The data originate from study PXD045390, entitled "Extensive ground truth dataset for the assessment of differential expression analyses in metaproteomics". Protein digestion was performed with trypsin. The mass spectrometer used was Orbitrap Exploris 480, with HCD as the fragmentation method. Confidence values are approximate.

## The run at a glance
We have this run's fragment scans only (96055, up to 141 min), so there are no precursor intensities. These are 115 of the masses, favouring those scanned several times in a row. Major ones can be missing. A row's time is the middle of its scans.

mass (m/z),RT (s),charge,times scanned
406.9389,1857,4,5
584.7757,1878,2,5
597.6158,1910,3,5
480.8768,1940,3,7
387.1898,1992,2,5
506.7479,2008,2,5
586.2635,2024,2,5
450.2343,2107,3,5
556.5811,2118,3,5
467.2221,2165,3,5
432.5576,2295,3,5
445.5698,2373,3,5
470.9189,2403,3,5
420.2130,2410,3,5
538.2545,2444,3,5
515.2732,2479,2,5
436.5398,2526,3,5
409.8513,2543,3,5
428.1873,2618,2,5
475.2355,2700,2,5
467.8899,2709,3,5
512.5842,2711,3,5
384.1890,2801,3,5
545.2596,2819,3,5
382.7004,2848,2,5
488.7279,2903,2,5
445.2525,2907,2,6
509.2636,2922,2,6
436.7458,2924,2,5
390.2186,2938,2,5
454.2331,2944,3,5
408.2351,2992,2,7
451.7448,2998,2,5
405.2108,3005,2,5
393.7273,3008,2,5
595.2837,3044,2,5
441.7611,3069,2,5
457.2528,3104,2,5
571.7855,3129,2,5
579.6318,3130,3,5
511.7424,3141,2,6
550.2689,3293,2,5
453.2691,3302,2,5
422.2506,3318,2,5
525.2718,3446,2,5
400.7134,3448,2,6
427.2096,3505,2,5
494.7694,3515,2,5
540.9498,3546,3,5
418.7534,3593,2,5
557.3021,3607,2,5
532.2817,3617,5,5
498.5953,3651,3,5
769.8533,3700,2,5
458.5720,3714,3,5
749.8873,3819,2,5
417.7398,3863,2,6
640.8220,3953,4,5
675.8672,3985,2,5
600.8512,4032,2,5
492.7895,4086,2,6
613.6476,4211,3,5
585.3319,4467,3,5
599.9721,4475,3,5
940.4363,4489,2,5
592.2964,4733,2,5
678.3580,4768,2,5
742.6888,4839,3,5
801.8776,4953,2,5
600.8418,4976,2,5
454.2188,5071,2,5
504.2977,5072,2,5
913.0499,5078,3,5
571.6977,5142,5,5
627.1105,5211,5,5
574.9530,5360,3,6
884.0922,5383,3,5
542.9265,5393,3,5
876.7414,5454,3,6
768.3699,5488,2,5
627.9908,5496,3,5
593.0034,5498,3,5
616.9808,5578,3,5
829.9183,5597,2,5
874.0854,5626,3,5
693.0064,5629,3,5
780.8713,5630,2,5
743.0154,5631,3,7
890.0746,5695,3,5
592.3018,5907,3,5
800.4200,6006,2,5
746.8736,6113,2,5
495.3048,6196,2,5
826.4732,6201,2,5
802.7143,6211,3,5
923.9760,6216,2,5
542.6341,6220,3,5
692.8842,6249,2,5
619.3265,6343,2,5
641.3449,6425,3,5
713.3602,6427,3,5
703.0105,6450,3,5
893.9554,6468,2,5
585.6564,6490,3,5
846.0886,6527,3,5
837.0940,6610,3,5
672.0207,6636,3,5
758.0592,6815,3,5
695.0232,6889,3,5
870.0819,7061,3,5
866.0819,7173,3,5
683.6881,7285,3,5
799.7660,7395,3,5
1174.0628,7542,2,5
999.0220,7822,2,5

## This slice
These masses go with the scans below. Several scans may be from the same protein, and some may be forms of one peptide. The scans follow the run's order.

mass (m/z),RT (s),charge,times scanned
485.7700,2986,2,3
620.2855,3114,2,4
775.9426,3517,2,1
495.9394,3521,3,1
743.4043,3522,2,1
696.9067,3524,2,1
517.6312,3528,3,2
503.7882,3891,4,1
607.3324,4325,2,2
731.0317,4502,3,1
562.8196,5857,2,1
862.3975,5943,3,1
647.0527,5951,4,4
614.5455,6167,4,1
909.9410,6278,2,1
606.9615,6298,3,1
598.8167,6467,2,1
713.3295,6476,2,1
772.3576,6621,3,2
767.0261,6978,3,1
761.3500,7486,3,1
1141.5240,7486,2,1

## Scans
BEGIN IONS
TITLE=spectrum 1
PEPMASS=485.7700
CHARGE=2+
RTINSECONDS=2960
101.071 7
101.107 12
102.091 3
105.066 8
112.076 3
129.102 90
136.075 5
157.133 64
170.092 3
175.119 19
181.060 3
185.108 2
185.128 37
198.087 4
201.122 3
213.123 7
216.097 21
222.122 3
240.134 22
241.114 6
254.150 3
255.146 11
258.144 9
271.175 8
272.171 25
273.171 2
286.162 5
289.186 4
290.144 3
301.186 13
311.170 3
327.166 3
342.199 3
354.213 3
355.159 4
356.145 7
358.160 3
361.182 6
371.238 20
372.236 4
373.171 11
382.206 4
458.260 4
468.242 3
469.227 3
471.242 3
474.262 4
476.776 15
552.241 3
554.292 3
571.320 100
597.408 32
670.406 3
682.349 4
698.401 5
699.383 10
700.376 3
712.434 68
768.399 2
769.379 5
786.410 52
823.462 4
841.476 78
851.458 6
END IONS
Assigned peaks: {"175.12": "y1+", "290.14": "y2+", "361.18": "y3+", "474.26": "y4+", "571.32": "y5+", "286.16": "y5++", "699.38": "y6+", "786.41": "y7+", "185.13": "b2+", "554.29": "y5-NH3+", "682.35": "y6-NH3+", "768.40": "y7-H2O+", "769.38": "y7-NH3+", "254.15": "b3-H2O+", "382.21": "b4-H2O+", "157.13": "a2+", "101.07": "Q immonium"}
Rank 1: ALSQPLADR, probability 0.99
Source protein: Xylose isomerase (xylA, Q1MBL8, Rhizobium johnstonii)
Probable second peptide in the scan: KEDLLVPR [z=2] - b2+ 258.14, y2+ 272.17, y3+ 371.24, b3+ 373.17, y5+ 597.41, y6+ 712.43, y7+ 841.48

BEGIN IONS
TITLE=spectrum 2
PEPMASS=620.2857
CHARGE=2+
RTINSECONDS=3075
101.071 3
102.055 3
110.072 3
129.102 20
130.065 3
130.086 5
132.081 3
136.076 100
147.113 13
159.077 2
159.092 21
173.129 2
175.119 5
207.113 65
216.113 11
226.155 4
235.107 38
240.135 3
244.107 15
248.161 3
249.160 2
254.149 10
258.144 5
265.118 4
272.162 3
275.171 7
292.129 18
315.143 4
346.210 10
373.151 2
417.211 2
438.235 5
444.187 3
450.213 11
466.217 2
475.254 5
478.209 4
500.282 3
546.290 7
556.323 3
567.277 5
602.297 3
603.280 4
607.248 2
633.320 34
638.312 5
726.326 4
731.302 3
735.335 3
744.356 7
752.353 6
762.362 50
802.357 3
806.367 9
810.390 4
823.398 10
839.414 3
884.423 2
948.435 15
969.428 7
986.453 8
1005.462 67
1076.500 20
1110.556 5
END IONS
Assigned peaks: {"147.11": "y1+", "275.17": "y2+", "346.21": "y3+", "475.25": "y4+", "546.29": "y5+", "633.32": "y6+", "762.36": "y7+", "948.44": "y8+", "1005.46": "y9+", "1076.50": "y10+", "235.11": "b2+", "292.13": "b3+", "478.21": "b4+", "607.25": "b5+", "129.10": "y1-H2O+", "130.09": "y1-NH3+", "258.14": "y2-NH3+", "744.36": "y7-H2O+", "207.11": "a2+", "450.21": "a4+", "159.08": "internal SA", "216.11": "internal GW-CO", "244.11": "internal GW", "315.14": "internal AGW", "373.15": "internal GWE", "444.19": "internal AGWE", "101.07": "Q immonium", "102.06": "E immonium", "136.08": "Y immonium", "159.09": "W immonium"}
Rank 1: YAGWESAEAQK, probability 0.99
Source protein: Xylose isomerase (xylA, Q1MBL8, Rhizobium johnstonii)

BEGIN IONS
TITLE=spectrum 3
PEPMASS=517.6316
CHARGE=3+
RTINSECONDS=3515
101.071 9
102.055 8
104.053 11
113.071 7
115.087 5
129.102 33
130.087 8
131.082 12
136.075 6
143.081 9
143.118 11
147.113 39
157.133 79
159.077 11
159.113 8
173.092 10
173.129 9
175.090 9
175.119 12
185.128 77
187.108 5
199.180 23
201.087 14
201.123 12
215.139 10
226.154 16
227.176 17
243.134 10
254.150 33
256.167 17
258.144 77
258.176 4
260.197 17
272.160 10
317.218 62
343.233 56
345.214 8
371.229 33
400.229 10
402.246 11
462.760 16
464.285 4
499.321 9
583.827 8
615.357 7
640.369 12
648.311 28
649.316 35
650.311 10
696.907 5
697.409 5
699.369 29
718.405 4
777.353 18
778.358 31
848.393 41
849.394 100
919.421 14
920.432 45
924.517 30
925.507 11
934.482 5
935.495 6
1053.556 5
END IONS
Assigned peaks: {"147.11": "y1+", "345.21": "y3+", "699.37": "y6+", "924.52": "y8+", "462.76": "y8++", "1053.56": "y9+", "583.83": "y10++", "640.37": "y11++", "696.91": "y12++", "159.08": "b2+", "272.16": "b3+", "129.10": "y1-H2O+", "130.09": "y1-NH3+", "254.15": "b3-H2O+", "131.08": "a2+", "101.07": "Q immonium", "102.06": "E immonium", "697.41": "y12++ iso1"}
Rank 1: GTILIEPKPQEPTK, probability 0.90 or GTLLIEPKPQEPTK, probability 0.10
The sequence fits with Ile and with Leu.
Source protein: Xylose isomerase (xylA, Q1MBL8, Rhizobium johnstonii)

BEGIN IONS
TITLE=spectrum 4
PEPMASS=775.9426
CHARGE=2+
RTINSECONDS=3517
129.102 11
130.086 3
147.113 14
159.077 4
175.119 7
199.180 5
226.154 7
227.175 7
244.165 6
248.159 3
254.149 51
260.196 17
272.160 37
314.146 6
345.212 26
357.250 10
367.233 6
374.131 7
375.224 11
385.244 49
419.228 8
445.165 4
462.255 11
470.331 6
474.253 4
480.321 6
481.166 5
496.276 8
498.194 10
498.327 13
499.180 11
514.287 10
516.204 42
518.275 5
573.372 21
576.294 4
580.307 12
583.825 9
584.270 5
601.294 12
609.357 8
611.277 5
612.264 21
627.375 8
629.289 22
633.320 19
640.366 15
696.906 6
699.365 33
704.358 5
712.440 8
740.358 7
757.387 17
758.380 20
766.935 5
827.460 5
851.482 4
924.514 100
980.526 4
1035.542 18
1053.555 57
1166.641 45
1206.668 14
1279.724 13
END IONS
The same neutral mass as scan 3, at another charge and at about the same time. Recurring here: scan 3's y1+, y3+, y6+, y8+, y9+, y10++, y11++ and y12++.
Assigned peaks: {"147.11": "y1+", "248.16": "y2+", "345.21": "y3+", "474.25": "y4+", "699.37": "y6+", "827.46": "y7+", "924.51": "y8+", "1053.56": "y9+", "1166.64": "y10+", "583.83": "y10++", "1279.72": "y11+", "640.37": "y11++", "696.91": "y12++", "159.08": "b2+", "272.16": "b3+", "385.24": "b4+", "498.33": "b5+", "627.38": "b6+", "1206.67": "b11+", "129.10": "y1-H2O+", "130.09": "y1-NH3+", "1035.54": "y9-H2O+", "518.28": "y9-H2O++", "254.15": "b3-H2O+", "367.23": "b4-H2O+", "480.32": "b5-H2O+", "609.36": "b6-H2O+", "244.17": "a3+", "357.25": "a4+", "470.33": "a5+", "766.94": "parent-H2O++", "199.18": "internal IL-CO", "226.15": "internal PK", "227.18": "internal IL", "580.31": "internal PKPQE"}
Rank 1: GTILIEPKPQEPTK, probability 0.90 or GTLLIEPKPQEPTK, probability 0.10
The sequence fits with Ile and with Leu.
Source protein: Xylose isomerase (xylA, Q1MBL8, Rhizobium johnstonii)

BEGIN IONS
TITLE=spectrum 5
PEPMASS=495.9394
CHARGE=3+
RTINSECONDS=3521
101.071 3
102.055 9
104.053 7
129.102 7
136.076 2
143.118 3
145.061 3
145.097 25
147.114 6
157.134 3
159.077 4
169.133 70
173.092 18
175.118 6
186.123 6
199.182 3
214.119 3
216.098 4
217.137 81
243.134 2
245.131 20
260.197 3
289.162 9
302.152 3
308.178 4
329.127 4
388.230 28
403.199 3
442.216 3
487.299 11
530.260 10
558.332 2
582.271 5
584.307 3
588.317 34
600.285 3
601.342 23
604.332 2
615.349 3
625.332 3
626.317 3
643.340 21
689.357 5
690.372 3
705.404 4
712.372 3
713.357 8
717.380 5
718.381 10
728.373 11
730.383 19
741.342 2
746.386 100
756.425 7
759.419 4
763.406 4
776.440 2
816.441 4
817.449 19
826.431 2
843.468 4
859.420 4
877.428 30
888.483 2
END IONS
Assigned peaks: {"175.12": "y1+", "289.16": "y2+", "388.23": "y3+", "487.30": "y4+", "601.34": "y5+", "730.38": "y6+", "843.47": "y7+", "145.06": "b2+", "530.26": "b5+", "643.34": "b6+", "756.43": "b7+", "712.37": "y6-H2O+", "713.36": "y6-NH3+", "625.33": "b6-H2O+", "626.32": "b6-NH3+", "615.35": "a6+", "101.07": "Q immonium", "102.06": "E immonium"}
Rank 1: SGKQELLENVVNR, probability 0.99
Source protein: Xylose isomerase (xylA, Q1MBL8, Rhizobium johnstonii)

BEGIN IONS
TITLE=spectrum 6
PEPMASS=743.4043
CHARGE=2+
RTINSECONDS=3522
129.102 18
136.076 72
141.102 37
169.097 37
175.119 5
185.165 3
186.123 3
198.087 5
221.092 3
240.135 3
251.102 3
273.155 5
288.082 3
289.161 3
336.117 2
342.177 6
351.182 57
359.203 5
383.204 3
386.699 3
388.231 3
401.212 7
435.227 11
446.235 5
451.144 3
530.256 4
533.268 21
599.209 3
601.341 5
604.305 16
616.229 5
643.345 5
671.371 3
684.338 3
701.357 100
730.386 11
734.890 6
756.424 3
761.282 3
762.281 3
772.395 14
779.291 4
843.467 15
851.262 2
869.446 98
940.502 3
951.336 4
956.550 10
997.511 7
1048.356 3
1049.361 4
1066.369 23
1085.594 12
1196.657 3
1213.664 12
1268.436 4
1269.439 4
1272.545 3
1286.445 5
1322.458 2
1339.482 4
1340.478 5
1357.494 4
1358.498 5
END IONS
The same neutral mass as scan 5, at another charge and at about the same time. Shared peaks include scan 5's b6+, b7+, y1+, y2+, y3+, y5+, y6+ and y7+.
Assigned peaks: {"175.12": "y1+", "289.16": "y2+", "388.23": "y3+", "601.34": "y5+", "730.39": "y6+", "843.47": "y7+", "956.55": "y8+", "1085.59": "y9+", "1213.66": "y10+", "671.37": "y11++", "273.16": "b3+", "401.21": "b4+", "530.26": "b5+", "643.35": "b6+", "756.42": "b7+", "383.20": "b4-H2O+", "734.89": "parent-NH3++"}
Rank 1: SGKQELLENVVNR, probability 0.99
Source protein: Xylose isomerase (xylA, Q1MBL8, Rhizobium johnstonii)

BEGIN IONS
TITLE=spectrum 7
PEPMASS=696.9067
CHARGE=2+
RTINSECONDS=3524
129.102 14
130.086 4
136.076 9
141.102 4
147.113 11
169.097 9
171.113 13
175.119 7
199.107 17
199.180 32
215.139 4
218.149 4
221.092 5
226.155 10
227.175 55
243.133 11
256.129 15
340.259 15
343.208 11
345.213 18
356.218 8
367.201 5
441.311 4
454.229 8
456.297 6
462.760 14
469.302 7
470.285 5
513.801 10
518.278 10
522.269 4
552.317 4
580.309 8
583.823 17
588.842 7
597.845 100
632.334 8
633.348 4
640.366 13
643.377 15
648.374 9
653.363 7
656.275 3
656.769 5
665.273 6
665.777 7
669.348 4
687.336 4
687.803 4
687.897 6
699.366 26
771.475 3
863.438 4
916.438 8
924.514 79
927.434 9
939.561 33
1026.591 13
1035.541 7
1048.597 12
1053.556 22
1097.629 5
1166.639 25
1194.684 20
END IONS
Compared with scan 4, this peptide measures about 158.07 Da lighter. Shared peaks include that scan's y1+, y3+, y6+, y8+, y9+, y10+, y10++ and y11++. Moved by the same mass: that scan's b4+ to 227.18 (b2+ here), b5+ to 340.26 (b3+ here), b6+ to 469.30 (b4+ here), b11+ to 1048.60 (b9+ here).
Assigned peaks: {"147.11": "y1+", "345.21": "y3+", "699.37": "y6+", "924.51": "y8+", "462.76": "y8++", "1053.56": "y9+", "1166.64": "y10+", "583.82": "y10++", "640.37": "y11++", "227.18": "b2+", "340.26": "b3+", "469.30": "b4+", "1048.60": "b9+", "129.10": "y1-H2O+", "130.09": "y1-NH3+", "1035.54": "y9-H2O+", "518.28": "y9-H2O++", "199.18": "a2+", "687.90": "parent-H2O++", "171.11": "internal PT-CO", "199.11": "internal PT", "215.14": "internal IE-CO", "226.16": "internal PK", "243.13": "internal IE", "356.22": "internal LIE", "580.31": "internal PKPQE"}
Rank 1: ILIEPKPQEPTK, probability 0.98
Source protein: Xylose isomerase (xylA, Q1MBL8, Rhizobium johnstonii)

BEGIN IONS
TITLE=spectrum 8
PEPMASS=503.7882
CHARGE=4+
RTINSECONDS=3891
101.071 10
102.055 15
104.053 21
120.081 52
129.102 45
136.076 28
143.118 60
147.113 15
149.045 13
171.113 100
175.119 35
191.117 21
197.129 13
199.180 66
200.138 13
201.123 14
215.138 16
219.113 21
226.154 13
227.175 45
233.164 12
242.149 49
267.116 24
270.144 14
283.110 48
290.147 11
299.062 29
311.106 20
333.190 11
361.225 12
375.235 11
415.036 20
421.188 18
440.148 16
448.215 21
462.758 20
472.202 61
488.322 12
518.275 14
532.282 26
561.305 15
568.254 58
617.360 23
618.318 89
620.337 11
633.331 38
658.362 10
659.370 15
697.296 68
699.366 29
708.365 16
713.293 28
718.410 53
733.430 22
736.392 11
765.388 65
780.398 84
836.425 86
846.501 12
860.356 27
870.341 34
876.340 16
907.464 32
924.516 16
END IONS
Against scan 3, this peptide measures about 461.25 Da heavier. Recurring here: scan 3's y1+, y6+, y8+ and y8++. Shifted by that mass: that scan's b2+ to 620.34 (b6+ here).
Assigned peaks: {"147.11": "y1+", "699.37": "y6+", "924.52": "y8+", "462.76": "y8++", "171.11": "b2+", "620.34": "b6+", "733.43": "b7+", "846.50": "b8+", "129.10": "y1-H2O+", "518.28": "y9-H2O++", "143.12": "a2+", "101.07": "Q immonium", "102.06": "E immonium", "136.08": "Y immonium"}
Rank 1: IGYKGTILIEPKPQEPTK, probability 0.90
Source protein: Xylose isomerase (xylA, Q1MBL8, Rhizobium johnstonii)
Probable second peptide in the scan: VAAFGIDSAR [z=2] - y1+ 175.12, b3+ 242.15, y3+ 333.19, y4+ 448.22, y6+ 618.32, y7+ 765.39, y8+ 836.43, y9+ 907.46

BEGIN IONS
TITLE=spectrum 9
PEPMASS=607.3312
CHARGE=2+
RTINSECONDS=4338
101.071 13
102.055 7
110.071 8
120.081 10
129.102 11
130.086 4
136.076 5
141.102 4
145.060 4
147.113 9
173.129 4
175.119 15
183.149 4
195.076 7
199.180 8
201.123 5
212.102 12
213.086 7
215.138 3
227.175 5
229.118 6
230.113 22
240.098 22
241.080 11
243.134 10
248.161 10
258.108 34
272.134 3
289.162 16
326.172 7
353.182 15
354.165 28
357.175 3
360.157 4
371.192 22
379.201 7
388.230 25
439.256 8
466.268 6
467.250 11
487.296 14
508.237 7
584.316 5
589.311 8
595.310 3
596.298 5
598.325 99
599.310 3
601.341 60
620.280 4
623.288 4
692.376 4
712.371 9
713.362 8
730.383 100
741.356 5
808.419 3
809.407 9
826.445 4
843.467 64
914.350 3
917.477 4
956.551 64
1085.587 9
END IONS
Against scan 6, this peptide measures about 272.15 Da lighter. Shared peaks include scan 6's y1+, y2+, y3+, y5+, y6+, y7+, y8+ and y9+. Shifted by that mass: that scan's b5+ to 258.11 (b2+ here), b6+ to 371.19 (b3+ here).
Assigned peaks: {"175.12": "y1+", "289.16": "y2+", "388.23": "y3+", "487.30": "y4+", "601.34": "y5+", "730.38": "y6+", "843.47": "y7+", "956.55": "y8+", "1085.59": "y9+", "258.11": "b2+", "371.19": "b3+", "272.13": "y2-NH3+", "584.32": "y5-NH3+", "712.37": "y6-H2O+", "713.36": "y6-NH3+", "240.10": "b2-H2O+", "241.08": "b2-NH3+", "353.18": "b3-H2O+", "354.17": "b3-NH3+", "466.27": "b4-H2O+", "467.25": "b4-NH3+", "595.31": "b5-H2O+", "808.42": "b7-H2O+", "809.41": "b7-NH3+", "101.07": "a1+", "230.11": "a2+", "598.33": "parent-H2O++", "199.18": "internal LL-CO", "215.14": "internal EL-CO", "227.18": "internal LL", "243.13": "internal EL", "357.18": "internal LEN", "102.06": "E immonium"}
Rank 1: QELLENVVNR, probability 0.99
Source protein: Xylose isomerase (xylA, Q1MBL8, Rhizobium johnstonii)

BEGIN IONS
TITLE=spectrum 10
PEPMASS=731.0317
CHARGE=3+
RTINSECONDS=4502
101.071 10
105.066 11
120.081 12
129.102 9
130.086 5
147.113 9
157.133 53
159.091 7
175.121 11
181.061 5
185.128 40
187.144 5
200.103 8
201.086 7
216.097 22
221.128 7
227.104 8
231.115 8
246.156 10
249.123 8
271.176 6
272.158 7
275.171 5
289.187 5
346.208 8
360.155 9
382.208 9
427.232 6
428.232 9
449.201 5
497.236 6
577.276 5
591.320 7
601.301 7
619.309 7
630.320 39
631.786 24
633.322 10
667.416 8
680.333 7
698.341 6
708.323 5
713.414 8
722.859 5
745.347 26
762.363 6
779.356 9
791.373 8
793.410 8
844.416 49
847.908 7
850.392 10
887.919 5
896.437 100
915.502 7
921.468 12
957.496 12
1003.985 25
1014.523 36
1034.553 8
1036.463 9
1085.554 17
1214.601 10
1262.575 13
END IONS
Relative to scan 2, this peptide measures about 951.52 Da heavier. Shared peaks include that scan's y1+, y2+, y3+, y6+ and y7+.
Assigned peaks: {"147.11": "y1+", "275.17": "y2+", "346.21": "y3+", "633.32": "y6+", "762.36": "y7+", "698.34": "y12++", "791.37": "y14++", "847.91": "y15++", "896.44": "y16++", "1003.99": "y18++", "185.13": "b2+", "272.16": "b3+", "129.10": "y1-H2O+", "130.09": "y1-NH3+", "745.35": "y7-NH3+", "887.92": "y16-NH3++", "382.21": "b4-H2O+", "157.13": "a2+", "200.10": "internal AQ", "201.09": "internal AE", "216.10": "internal SQ", "101.07": "Q immonium", "159.09": "W immonium"}
Rank 1: ALSQPLADRYAGWESAEAQK, probability 0.99
Source protein: Xylose isomerase (xylA, Q1MBL8, Rhizobium johnstonii)

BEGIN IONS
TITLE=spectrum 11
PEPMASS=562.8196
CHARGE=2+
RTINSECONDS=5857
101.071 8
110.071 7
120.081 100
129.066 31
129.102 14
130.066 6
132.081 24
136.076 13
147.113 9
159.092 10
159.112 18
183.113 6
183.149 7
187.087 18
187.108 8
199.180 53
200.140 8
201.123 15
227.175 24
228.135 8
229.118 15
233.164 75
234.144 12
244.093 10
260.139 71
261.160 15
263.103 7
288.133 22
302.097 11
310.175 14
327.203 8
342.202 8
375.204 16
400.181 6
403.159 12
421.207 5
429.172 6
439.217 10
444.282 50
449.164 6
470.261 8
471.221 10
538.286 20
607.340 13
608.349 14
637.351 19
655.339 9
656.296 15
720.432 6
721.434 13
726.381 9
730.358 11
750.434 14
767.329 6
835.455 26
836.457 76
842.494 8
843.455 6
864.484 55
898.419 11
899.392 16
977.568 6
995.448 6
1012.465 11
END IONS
Assigned peaks: {"147.11": "y1+", "310.18": "y2+", "439.22": "y3+", "538.29": "y4+", "637.35": "y5+", "750.43": "y6+", "864.48": "y7+", "977.57": "y8+", "261.16": "b2+", "375.20": "b3+", "129.10": "y1-H2O+", "421.21": "y3-H2O+", "233.16": "a2+", "327.20": "internal NLV", "120.08": "F immonium", "136.08": "Y immonium"}
Rank 1: FLNLVVEYK, probability 0.99
Source protein: Xylose isomerase (xylA, Q1MBL8, Rhizobium johnstonii)
Probable second peptide in the scan: TWDLYPLSK [z=2] - y2+ 234.14, b2+ 288.13, b3+ 403.16, y4+ 444.28, y6+ 720.43, y7+ 835.46

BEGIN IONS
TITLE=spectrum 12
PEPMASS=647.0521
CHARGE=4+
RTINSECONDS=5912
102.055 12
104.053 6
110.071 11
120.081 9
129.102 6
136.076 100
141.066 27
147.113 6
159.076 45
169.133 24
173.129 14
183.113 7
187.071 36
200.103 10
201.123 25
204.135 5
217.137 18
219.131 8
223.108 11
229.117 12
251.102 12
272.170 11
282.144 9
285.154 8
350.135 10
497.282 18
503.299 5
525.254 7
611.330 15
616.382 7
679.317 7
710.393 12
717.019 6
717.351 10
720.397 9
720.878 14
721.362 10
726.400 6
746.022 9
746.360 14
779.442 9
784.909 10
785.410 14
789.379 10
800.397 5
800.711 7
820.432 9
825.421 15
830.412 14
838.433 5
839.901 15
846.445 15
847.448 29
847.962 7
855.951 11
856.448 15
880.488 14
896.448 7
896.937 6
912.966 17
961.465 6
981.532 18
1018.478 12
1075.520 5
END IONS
Assigned peaks: {"272.17": "y2+", "497.28": "y4+", "611.33": "y5+", "710.39": "y6+", "825.42": "y7+", "525.25": "y9++", "789.38": "y13++", "839.90": "y14++", "896.45": "y15++", "1018.48": "y17++", "679.32": "y17+++", "717.02": "y18+++", "746.02": "y19+++", "187.07": "b2+", "350.14": "b3+", "159.08": "a2+", "173.13": "internal SL-CO", "183.11": "internal SL-H2O", "201.12": "internal SL", "223.11": "internal YS-CO", "229.12": "internal LD", "251.10": "internal YS", "102.06": "E immonium", "110.07": "H immonium", "136.08": "Y immonium", "717.35": "y18+++ iso1", "746.36": "y19+++ iso1"}
Rank 1: GEYSLDEITHYVESHDVNPQPR, probability 0.99
Source protein: Xylose isomerase (xylA, Q1MBL8, Rhizobium johnstonii)
Probable second peptide in the scan: GAALTTYLSLAGR [z=2] - b3+ 200.10, y7+ 779.44, y8+ 880.49, y9+ 981.53

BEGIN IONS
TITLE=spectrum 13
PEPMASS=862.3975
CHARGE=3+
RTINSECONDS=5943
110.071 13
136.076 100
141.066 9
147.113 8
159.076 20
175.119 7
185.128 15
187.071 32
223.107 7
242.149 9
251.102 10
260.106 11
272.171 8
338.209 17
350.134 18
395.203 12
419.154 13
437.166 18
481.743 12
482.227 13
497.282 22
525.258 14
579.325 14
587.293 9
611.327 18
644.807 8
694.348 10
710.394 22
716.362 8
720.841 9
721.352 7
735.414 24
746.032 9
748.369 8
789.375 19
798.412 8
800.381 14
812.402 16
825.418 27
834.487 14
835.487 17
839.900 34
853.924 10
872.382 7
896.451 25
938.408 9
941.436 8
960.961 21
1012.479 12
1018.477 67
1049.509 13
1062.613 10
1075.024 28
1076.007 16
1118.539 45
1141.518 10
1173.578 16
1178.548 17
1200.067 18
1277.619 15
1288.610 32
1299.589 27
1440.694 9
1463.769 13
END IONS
Same neutral mass as scan 12, in a different charge state. The peaks in common include that scan's y5+, y6+, y7+, y9++, y13++, y14++, y15++ and y17++.
Assigned peaks: {"175.12": "y1+", "272.17": "y2+", "497.28": "y4+", "611.33": "y5+", "710.39": "y6+", "825.42": "y7+", "481.74": "y8++", "1049.51": "y9+", "525.26": "y9++", "1178.55": "y10+", "1277.62": "y11+", "1440.69": "y12+", "720.84": "y12++", "789.38": "y13++", "839.90": "y14++", "896.45": "y15++", "960.96": "y16++", "1018.48": "y17++", "1075.02": "y18++", "1118.54": "y19++", "1200.07": "y20++", "800.38": "y20+++", "187.07": "b2+", "350.13": "b3+", "437.17": "b4+", "938.41": "b16++", "419.15": "b4-H2O+", "159.08": "a2+", "223.11": "internal YS-CO", "251.10": "internal YS", "110.07": "H immonium", "136.08": "Y immonium"}
Rank 1: GEYSLDEITHYVESHDVNPQPR, probability 0.99
Source protein: Xylose isomerase (xylA, Q1MBL8, Rhizobium johnstonii)
Probable second peptide in the scan: IALQGTEAEGM[+15.9949]SNLFK [z=2] - y1+ 147.11, b2+ 185.13, y8+ 941.44, y9+ 1012.48, y10+ 1141.52, y12+ 1299.59

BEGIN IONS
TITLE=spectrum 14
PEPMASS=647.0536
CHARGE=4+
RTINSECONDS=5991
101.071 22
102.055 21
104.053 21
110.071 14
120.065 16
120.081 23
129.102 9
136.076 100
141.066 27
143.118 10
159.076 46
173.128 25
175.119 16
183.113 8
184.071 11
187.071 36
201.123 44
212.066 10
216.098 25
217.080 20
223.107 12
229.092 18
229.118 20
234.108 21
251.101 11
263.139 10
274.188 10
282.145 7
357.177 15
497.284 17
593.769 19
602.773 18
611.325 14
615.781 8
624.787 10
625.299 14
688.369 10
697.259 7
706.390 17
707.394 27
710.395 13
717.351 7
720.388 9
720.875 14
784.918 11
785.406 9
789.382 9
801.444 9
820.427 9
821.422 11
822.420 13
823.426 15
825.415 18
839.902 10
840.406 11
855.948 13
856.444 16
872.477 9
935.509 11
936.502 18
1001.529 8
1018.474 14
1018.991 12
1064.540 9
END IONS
Same precursor as scan 12. Recurring here: scan 12's b2+, y4+, y5+, y6+, y7+, y13++, y14++ and y17++.
Assigned peaks: {"175.12": "y1+", "497.28": "y4+", "611.33": "y5+", "710.40": "y6+", "825.42": "y7+", "789.38": "y13++", "839.90": "y14++", "1018.47": "y17++", "187.07": "b2+", "159.08": "a2+", "101.07": "Q immonium", "102.06": "E immonium", "110.07": "H immonium", "136.08": "Y immonium", "840.41": "y14++ iso1"}
Rank 1: GEYSLDEITHYVESHDVNPQPR, probability 0.90
Source protein: Xylose isomerase (xylA, Q1MBL8, Rhizobium johnstonii)

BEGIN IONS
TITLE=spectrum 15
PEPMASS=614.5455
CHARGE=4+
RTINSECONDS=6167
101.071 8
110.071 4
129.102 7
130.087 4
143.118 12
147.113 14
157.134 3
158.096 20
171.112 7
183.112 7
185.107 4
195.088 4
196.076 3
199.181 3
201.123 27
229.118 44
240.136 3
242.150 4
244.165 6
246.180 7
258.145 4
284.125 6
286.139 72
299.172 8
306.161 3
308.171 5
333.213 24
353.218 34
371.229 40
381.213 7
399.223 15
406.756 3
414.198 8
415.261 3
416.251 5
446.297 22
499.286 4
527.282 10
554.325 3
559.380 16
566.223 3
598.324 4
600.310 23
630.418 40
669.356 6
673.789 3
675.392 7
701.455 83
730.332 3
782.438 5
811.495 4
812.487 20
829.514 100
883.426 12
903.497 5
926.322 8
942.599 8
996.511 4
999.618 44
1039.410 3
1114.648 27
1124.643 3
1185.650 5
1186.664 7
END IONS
Assigned peaks: {"566.22": "y4+", "926.32": "y8+", "1039.41": "y9+", "673.79": "y12++", "730.33": "y13++", "600.31": "b5+", "883.43": "b8+", "996.51": "b9+", "101.07": "Q immonium", "110.07": "H immonium"}
Rank 1: RQSLDPADLLIGHIGGMDC[+57.0215]C[+57.0215]AR, probability 0.90
Source protein: Xylose isomerase (xylA, Q1MBL8, Rhizobium johnstonii)
Probable second peptide in the scan: LDGLQAAILSVK [z=2] - y1+ 147.11, b2+ 229.12, y2+ 246.18, b3+ 286.14, y3+ 333.21, b4+ 399.22, y4+ 446.30, b5+ 527.28, y5+ 559.38, y6+ 630.42, b7+ 669.36, y7+ 701.46, b8+ 782.44, y8+ 829.51, y9+ 942.60, y10+ 999.62, y11+ 1114.65

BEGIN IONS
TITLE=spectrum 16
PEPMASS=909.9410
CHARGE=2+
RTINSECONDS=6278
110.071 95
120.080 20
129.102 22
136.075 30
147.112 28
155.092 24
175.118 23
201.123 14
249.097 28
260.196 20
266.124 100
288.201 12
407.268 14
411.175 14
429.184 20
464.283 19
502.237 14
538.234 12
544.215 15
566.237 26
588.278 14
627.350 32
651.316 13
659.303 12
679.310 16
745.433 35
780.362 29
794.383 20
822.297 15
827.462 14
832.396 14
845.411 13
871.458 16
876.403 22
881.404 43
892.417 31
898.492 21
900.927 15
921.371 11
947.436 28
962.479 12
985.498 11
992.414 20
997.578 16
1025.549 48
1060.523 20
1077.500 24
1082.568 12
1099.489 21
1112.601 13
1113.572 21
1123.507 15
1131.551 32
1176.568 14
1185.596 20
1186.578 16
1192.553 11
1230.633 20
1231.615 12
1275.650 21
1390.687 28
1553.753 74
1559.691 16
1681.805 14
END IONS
Assigned peaks: {"147.11": "y1+", "260.20": "y2+", "407.27": "y3+", "464.28": "y4+", "627.35": "y5+", "827.46": "y7+", "898.49": "y8+", "997.58": "y9+", "1112.60": "y10+", "1275.65": "y11+", "1390.69": "y12+", "1553.75": "y13+", "1681.81": "y14+", "266.12": "b2+", "429.18": "b3+", "544.22": "b4+", "822.30": "b6+", "921.37": "b7+", "992.41": "b8+", "1559.69": "b13+", "129.10": "y1-H2O+", "832.40": "y14-H2O++", "249.10": "b2-NH3+", "411.18": "b3-H2O+", "538.23": "b9-H2O++", "900.93": "parent-H2O++", "201.12": "internal TV", "110.07": "H immonium", "120.08": "F immonium", "136.08": "Y immonium"}
Rank 1: HQYDYDVATVYGFLK, probability 0.99
Source protein: Xylose isomerase (xylA, Q1MBL8, Rhizobium johnstonii)

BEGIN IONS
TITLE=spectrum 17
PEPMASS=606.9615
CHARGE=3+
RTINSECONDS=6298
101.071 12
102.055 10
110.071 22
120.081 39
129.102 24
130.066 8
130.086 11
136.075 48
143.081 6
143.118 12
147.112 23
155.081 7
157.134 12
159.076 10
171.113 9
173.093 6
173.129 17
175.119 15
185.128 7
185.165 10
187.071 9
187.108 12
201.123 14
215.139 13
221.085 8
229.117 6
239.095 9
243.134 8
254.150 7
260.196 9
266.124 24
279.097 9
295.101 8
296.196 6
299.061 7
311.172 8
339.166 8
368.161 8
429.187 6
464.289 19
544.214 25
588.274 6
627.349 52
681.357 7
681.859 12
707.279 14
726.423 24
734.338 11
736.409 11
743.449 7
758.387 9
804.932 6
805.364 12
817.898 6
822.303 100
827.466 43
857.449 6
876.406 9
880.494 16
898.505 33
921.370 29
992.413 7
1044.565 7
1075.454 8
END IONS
Same neutral mass as scan 16, at another charge and at about the same time. The peaks in common include that scan's b7+, b8+, y1+, y2+, y4+, y5+, y7+ and y8+.
Assigned peaks: {"147.11": "y1+", "260.20": "y2+", "464.29": "y4+", "627.35": "y5+", "726.42": "y6+", "827.47": "y7+", "898.51": "y8+", "266.12": "b2+", "429.19": "b3+", "544.21": "b4+", "707.28": "b5+", "822.30": "b6+", "921.37": "b7+", "992.41": "b8+", "129.10": "y1-H2O+", "130.09": "y1-NH3+", "880.49": "y8-H2O+", "1075.45": "b9-H2O+", "143.12": "internal VA-CO", "155.08": "internal AT-H2O", "171.11": "internal VA", "173.09": "internal AT", "173.13": "internal TV-CO", "201.12": "internal TV", "279.10": "internal YD", "368.16": "internal YGF", "101.07": "Q immonium", "110.07": "H immonium", "120.08": "F immonium", "136.08": "Y immonium"}
Rank 1: HQYDYDVATVYGFLK, probability 0.99
Source protein: Xylose isomerase (xylA, Q1MBL8, Rhizobium johnstonii)

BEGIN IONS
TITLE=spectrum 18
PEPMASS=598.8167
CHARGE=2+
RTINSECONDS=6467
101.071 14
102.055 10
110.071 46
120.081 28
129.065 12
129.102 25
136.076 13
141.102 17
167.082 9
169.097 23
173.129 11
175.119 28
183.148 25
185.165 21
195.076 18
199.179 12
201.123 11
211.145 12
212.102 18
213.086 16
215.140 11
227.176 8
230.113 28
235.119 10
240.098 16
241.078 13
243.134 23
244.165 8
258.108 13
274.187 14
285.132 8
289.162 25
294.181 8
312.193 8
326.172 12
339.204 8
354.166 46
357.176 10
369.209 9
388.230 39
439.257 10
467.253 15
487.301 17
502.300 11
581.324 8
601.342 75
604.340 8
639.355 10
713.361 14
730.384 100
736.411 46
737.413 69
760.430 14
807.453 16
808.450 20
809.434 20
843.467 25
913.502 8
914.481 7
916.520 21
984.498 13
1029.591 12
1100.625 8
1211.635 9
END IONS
Against scan 9, the neutral mass is about 17.03 Da lighter. Recurring here: that scan's y1+, y2+, y3+, y4+, y5+, y6+ and y7+. Shifted by that mass: scan 9's b3+ to 354.17.
Assigned peaks: {"175.12": "y1+", "289.16": "y2+", "388.23": "y3+", "487.30": "y4+", "601.34": "y5+", "730.38": "y6+", "843.47": "y7+", "354.17": "b3+", "467.25": "b4+", "713.36": "y6-NH3+", "213.09": "a2+", "326.17": "a3+", "439.26": "a4+", "357.18": "internal LEN", "101.07": "Q immonium", "102.06": "E immonium"}
Rank 1: [-17.0265]-QELLENVVNR, probability 0.99
Source protein: Xylose isomerase (xylA, Q1MBL8, Rhizobium johnstonii)
Probable second peptide in the scan: QEPLTVFHSALENIAPHVEVR [z=4] - b2+ 258.11, y2+ 274.19, y4+ 502.30, y5+ 639.36, y6+ 736.41, y7+ 807.45

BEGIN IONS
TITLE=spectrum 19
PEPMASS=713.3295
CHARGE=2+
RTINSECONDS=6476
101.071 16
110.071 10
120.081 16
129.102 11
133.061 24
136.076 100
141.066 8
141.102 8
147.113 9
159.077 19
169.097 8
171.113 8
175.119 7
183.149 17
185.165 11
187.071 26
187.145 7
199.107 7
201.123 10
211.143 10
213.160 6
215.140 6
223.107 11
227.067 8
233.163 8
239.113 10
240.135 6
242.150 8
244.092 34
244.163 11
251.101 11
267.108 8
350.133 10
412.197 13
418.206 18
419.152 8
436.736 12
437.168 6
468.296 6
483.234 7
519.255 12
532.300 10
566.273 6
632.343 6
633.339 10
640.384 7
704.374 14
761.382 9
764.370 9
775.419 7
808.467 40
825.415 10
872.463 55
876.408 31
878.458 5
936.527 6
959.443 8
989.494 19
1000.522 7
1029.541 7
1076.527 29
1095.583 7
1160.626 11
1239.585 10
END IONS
Against scan 13, this peptide measures about 1159.53 Da lighter. Recurring here: that scan's b2+, b3+ and b4+.
Assigned peaks: {"418.21": "y3+", "519.26": "y4+", "632.34": "y5+", "761.38": "y6+", "876.41": "y7+", "989.49": "y8+", "1076.53": "y9+", "1239.59": "y10+", "187.07": "b2+", "350.13": "b3+", "437.17": "b4+", "419.15": "b4-H2O+", "159.08": "a2+", "110.07": "H immonium", "136.08": "Y immonium"}
Rank 1: GEYSLDEITHYV, probability 0.99
Source protein: Xylose isomerase (xylA, Q1MBL8, Rhizobium johnstonii)

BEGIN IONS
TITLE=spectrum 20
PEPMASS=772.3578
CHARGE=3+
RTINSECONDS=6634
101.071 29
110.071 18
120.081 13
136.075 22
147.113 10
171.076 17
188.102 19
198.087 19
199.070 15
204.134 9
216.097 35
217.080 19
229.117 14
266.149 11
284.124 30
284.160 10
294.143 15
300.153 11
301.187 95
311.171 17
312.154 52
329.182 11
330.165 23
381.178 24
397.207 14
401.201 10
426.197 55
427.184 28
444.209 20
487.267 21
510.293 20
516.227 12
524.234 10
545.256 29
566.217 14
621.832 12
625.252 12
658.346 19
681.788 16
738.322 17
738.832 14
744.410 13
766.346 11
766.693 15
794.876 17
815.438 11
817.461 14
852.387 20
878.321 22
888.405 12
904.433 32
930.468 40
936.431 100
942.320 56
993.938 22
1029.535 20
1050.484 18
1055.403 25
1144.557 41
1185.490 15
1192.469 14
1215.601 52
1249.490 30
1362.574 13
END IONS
Assigned peaks: {"566.22": "y4+", "942.32": "y8+", "1055.40": "y9+", "1192.47": "y10+", "1249.49": "y11+", "625.25": "y11++", "1362.57": "y12+", "681.79": "y12++", "738.32": "y13++", "794.88": "y14++", "852.39": "y15++", "936.43": "y17++", "993.94": "y18++", "1050.48": "y19++", "216.10": "b2+", "329.18": "b3+", "444.21": "b4+", "878.32": "y8-CH4SO+", "1185.49": "y11-CH4SO+", "904.43": "y17-CH4SO++", "198.09": "b2-H2O+", "199.07": "b2-NH3+", "311.17": "b3-H2O+", "312.15": "b3-NH3+", "426.20": "b4-H2O+", "427.18": "b4-NH3+", "524.23": "b5-NH3+", "621.83": "b12-H2O++", "101.07": "a1+", "188.10": "a2+", "301.19": "a3+", "766.35": "parent-H2O+++", "229.12": "internal LD", "284.12": "internal DPA", "300.15": "internal ADL", "397.21": "internal LDPA", "510.29": "internal PADLL", "110.07": "H immonium"}
Rank 1: QSLDPADLLIGHIGGM[+15.9949]DC[+57.0215]C[+57.0215]AR, probability 0.99
Source protein: Xylose isomerase (xylA, Q1MBL8, Rhizobium johnstonii)
Probable second peptide in the scan: DTIADVDASGLWPGK [z=2] - y1+ 147.11, y2+ 204.13, b2+ 217.08, b3+ 330.17, b4+ 401.20, y4+ 487.27, b5+ 516.23, y8+ 815.44, y9+ 930.47, y10+ 1029.54, y11+ 1144.56, y12+ 1215.60

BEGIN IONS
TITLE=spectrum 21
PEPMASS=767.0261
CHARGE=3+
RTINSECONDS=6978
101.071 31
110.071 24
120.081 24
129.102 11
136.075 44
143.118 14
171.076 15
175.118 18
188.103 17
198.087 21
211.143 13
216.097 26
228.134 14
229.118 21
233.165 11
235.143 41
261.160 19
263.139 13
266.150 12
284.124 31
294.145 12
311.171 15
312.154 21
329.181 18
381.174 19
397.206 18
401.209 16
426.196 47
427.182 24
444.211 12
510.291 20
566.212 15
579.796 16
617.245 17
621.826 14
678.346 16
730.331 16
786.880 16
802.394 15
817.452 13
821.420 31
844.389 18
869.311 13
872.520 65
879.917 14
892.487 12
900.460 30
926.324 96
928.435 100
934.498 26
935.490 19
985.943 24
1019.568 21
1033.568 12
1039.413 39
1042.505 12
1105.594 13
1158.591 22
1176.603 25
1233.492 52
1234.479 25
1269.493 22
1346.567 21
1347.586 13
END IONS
Compared with scan 20, this peptide measures about 16.00 Da lighter. Recurring here: scan 20's b2+, b3+, b4+ and y4+. Shifted by that mass, divided by the ion's charge: scan 20's y8+ to 926.32, y9+ to 1039.41, y11+ to 1233.49, y11++ to 617.25, y12+ to 1346.57.
Assigned peaks: {"175.12": "y1+", "566.21": "y4+", "869.31": "y7+", "926.32": "y8+", "1039.41": "y9+", "1233.49": "y11+", "617.25": "y11++", "1346.57": "y12+", "730.33": "y13++", "786.88": "y14++", "844.39": "y15++", "879.92": "y16++", "928.44": "y17++", "985.94": "y18++", "1042.51": "y19++", "216.10": "b2+", "329.18": "b3+", "444.21": "b4+", "198.09": "b2-H2O+", "311.17": "b3-H2O+", "312.15": "b3-NH3+", "426.20": "b4-H2O+", "427.18": "b4-NH3+", "935.49": "b9-H2O+", "1105.59": "b11-H2O+", "621.83": "b12-H2O++", "101.07": "a1+", "188.10": "a2+", "228.13": "internal IGG", "229.12": "internal LD", "284.12": "internal DPA", "397.21": "internal LDPA", "510.29": "internal PADLL", "110.07": "H immonium"}
Rank 1: QSLDPADLLIGHIGGMDC[+57.0215]C[+57.0215]AR, probability 0.99
Source protein: Xylose isomerase (xylA, Q1MBL8, Rhizobium johnstonii)

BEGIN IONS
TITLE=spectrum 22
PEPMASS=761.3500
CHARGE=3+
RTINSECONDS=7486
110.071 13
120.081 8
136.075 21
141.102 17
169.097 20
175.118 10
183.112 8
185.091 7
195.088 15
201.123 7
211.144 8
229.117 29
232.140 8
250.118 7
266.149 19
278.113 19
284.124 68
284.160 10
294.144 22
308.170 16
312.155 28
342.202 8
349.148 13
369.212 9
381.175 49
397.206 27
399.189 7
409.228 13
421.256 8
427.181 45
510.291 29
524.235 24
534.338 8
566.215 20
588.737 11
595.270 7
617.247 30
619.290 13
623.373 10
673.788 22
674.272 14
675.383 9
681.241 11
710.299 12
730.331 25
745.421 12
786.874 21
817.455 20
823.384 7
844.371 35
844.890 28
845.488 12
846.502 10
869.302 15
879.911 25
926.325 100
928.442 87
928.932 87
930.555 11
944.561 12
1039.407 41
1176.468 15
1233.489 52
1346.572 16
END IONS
Compared with scan 21, this peptide measures about 17.03 Da lighter. The peaks in common include scan 21's y8+, y9+, y11+, y11++, y12+, y13++, y14++ and y16++. Shifted by that mass: that scan's b3+ to 312.16, b4+ to 427.18.
Assigned peaks: {"175.12": "y1+", "566.22": "y4+", "681.24": "y5+", "869.30": "y7+", "926.33": "y8+", "1039.41": "y9+", "1176.47": "y10+", "588.74": "y10++", "1233.49": "y11+", "617.25": "y11++", "1346.57": "y12+", "673.79": "y12++", "730.33": "y13++", "786.87": "y14++", "879.91": "y16++", "312.16": "b3+", "427.18": "b4+", "524.24": "b5+", "595.27": "b6+", "710.30": "b7+", "823.38": "b8+", "294.14": "b3-H2O+", "284.16": "a3+", "399.19": "a4+", "141.10": "internal PA-CO", "169.10": "internal PA", "183.11": "internal SL-H2O", "195.09": "internal GH", "201.12": "internal SL", "229.12": "internal LD", "284.12": "internal DPA", "308.17": "internal IGH", "342.20": "internal DLL", "397.21": "internal LDPA", "421.26": "internal LIGH", "510.29": "internal PADLL", "623.37": "internal PADLLI", "110.07": "H immonium"}
Rank 1: [-17.0265]-QSLDPADLLIGHIGGMDC[+57.0215]C[+57.0215]AR, probability 0.99
Source protein: Xylose isomerase (xylA, Q1MBL8, Rhizobium johnstonii)

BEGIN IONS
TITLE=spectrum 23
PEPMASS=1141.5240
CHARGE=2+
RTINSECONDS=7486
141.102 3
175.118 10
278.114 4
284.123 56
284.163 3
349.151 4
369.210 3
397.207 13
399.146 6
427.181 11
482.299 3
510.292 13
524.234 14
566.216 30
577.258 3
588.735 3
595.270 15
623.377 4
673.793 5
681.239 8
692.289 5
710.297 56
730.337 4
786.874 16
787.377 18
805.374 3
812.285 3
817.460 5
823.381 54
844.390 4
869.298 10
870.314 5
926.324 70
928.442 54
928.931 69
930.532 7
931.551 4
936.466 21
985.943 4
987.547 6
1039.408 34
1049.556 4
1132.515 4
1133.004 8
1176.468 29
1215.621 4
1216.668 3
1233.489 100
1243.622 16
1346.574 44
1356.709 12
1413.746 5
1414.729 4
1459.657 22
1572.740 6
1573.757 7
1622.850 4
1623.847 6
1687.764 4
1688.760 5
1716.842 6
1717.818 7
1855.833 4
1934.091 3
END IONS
Same neutral mass as scan 22, in a different charge state and at about the same time. Recurring here: that scan's y9+, y10+, y10++, y11+, y12+, y12++, y13++ and y14++.
Assigned peaks: {"175.12": "y1+", "566.22": "y4+", "681.24": "y5+", "812.29": "y6+", "869.30": "y7+", "926.32": "y8+", "1039.41": "y9+", "1176.47": "y10+", "588.74": "y10++", "1233.49": "y11+", "1346.57": "y12+", "673.79": "y12++", "1459.66": "y13+", "730.34": "y13++", "1572.74": "y14+", "786.87": "y14++", "1687.76": "y15+", "844.39": "y15++", "1855.83": "y17+", "928.44": "y17++", "985.94": "y18++", "427.18": "b4+", "524.23": "b5+", "595.27": "b6+", "710.30": "b7+", "823.38": "b8+", "936.47": "b9+", "1049.56": "b10+", "1243.62": "b12+", "1356.71": "b13+", "1413.75": "b14+", "1716.84": "b17+", "577.26": "b6-H2O+", "692.29": "b7-H2O+", "805.37": "b8-H2O+", "284.16": "a3+", "1132.52": "parent-H2O++", "1133.00": "parent-NH3++", "284.12": "internal DPA", "397.21": "internal LDPA", "510.29": "internal PADLL", "623.38": "internal PADLLI", "787.38": "y14++ iso1", "1688.76": "y15+ iso1"}
Rank 1: [-17.0265]-QSLDPADLLIGHIGGMDC[+57.0215]C[+57.0215]AR, probability 0.99
Source protein: Xylose isomerase (xylA, Q1MBL8, Rhizobium johnstonii)

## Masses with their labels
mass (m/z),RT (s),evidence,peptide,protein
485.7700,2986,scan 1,ALSQPLADR,xylA
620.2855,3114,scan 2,YAGWESAEAQK,xylA
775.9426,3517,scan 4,GTILIEPKPQEPTK,xylA
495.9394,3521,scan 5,SGKQELLENVVNR,xylA
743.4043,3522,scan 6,SGKQELLENVVNR,xylA
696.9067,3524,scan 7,ILIEPKPQEPTK,xylA
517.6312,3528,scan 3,GTILIEPKPQEPTK,xylA
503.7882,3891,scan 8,IGYKGTILIEPKPQEPTK,xylA
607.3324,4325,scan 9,QELLENVVNR,xylA
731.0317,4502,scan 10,ALSQPLADRYAGWESAEAQK,xylA
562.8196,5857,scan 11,FLNLVVEYK,xylA
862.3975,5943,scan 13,GEYSLDEITHYVESHDVNPQPR,xylA
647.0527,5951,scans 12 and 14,GEYSLDEITHYVESHDVNPQPR,xylA
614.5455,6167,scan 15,RQSLDPADLLIGHIGGMDC[+57.0215]C[+57.0215]AR,xylA
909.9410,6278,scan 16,HQYDYDVATVYGFLK,xylA
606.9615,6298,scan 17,HQYDYDVATVYGFLK,xylA
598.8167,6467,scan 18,[-17.0265]-QELLENVVNR,xylA
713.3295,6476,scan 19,GEYSLDEITHYV,xylA
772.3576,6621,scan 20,QSLDPADLLIGHIGGM[+15.9949]DC[+57.0215]C[+57.0215]AR,xylA
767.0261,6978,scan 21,QSLDPADLLIGHIGGMDC[+57.0215]C[+57.0215]AR,xylA
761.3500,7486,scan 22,[-17.0265]-QSLDPADLLIGHIGGMDC[+57.0215]C[+57.0215]AR,xylA
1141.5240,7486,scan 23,[-17.0265]-QSLDPADLLIGHIGGMDC[+57.0215]C[+57.0215]AR,xylA

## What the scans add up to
- Scans 1, 2, 3, 4, 5, 6, 7, 8, 9, 10, 11, 12, 13, 14, 15, 16, 17, 18, 19, 20, 21, 22 and 23: 14 peptides of Xylose isomerase (xylA, Q1MBL8, Rhizobium johnstonii). These scans cover residues 211-219, 222-254, 343-364, 377-396 and 400-434 of its 436 residues.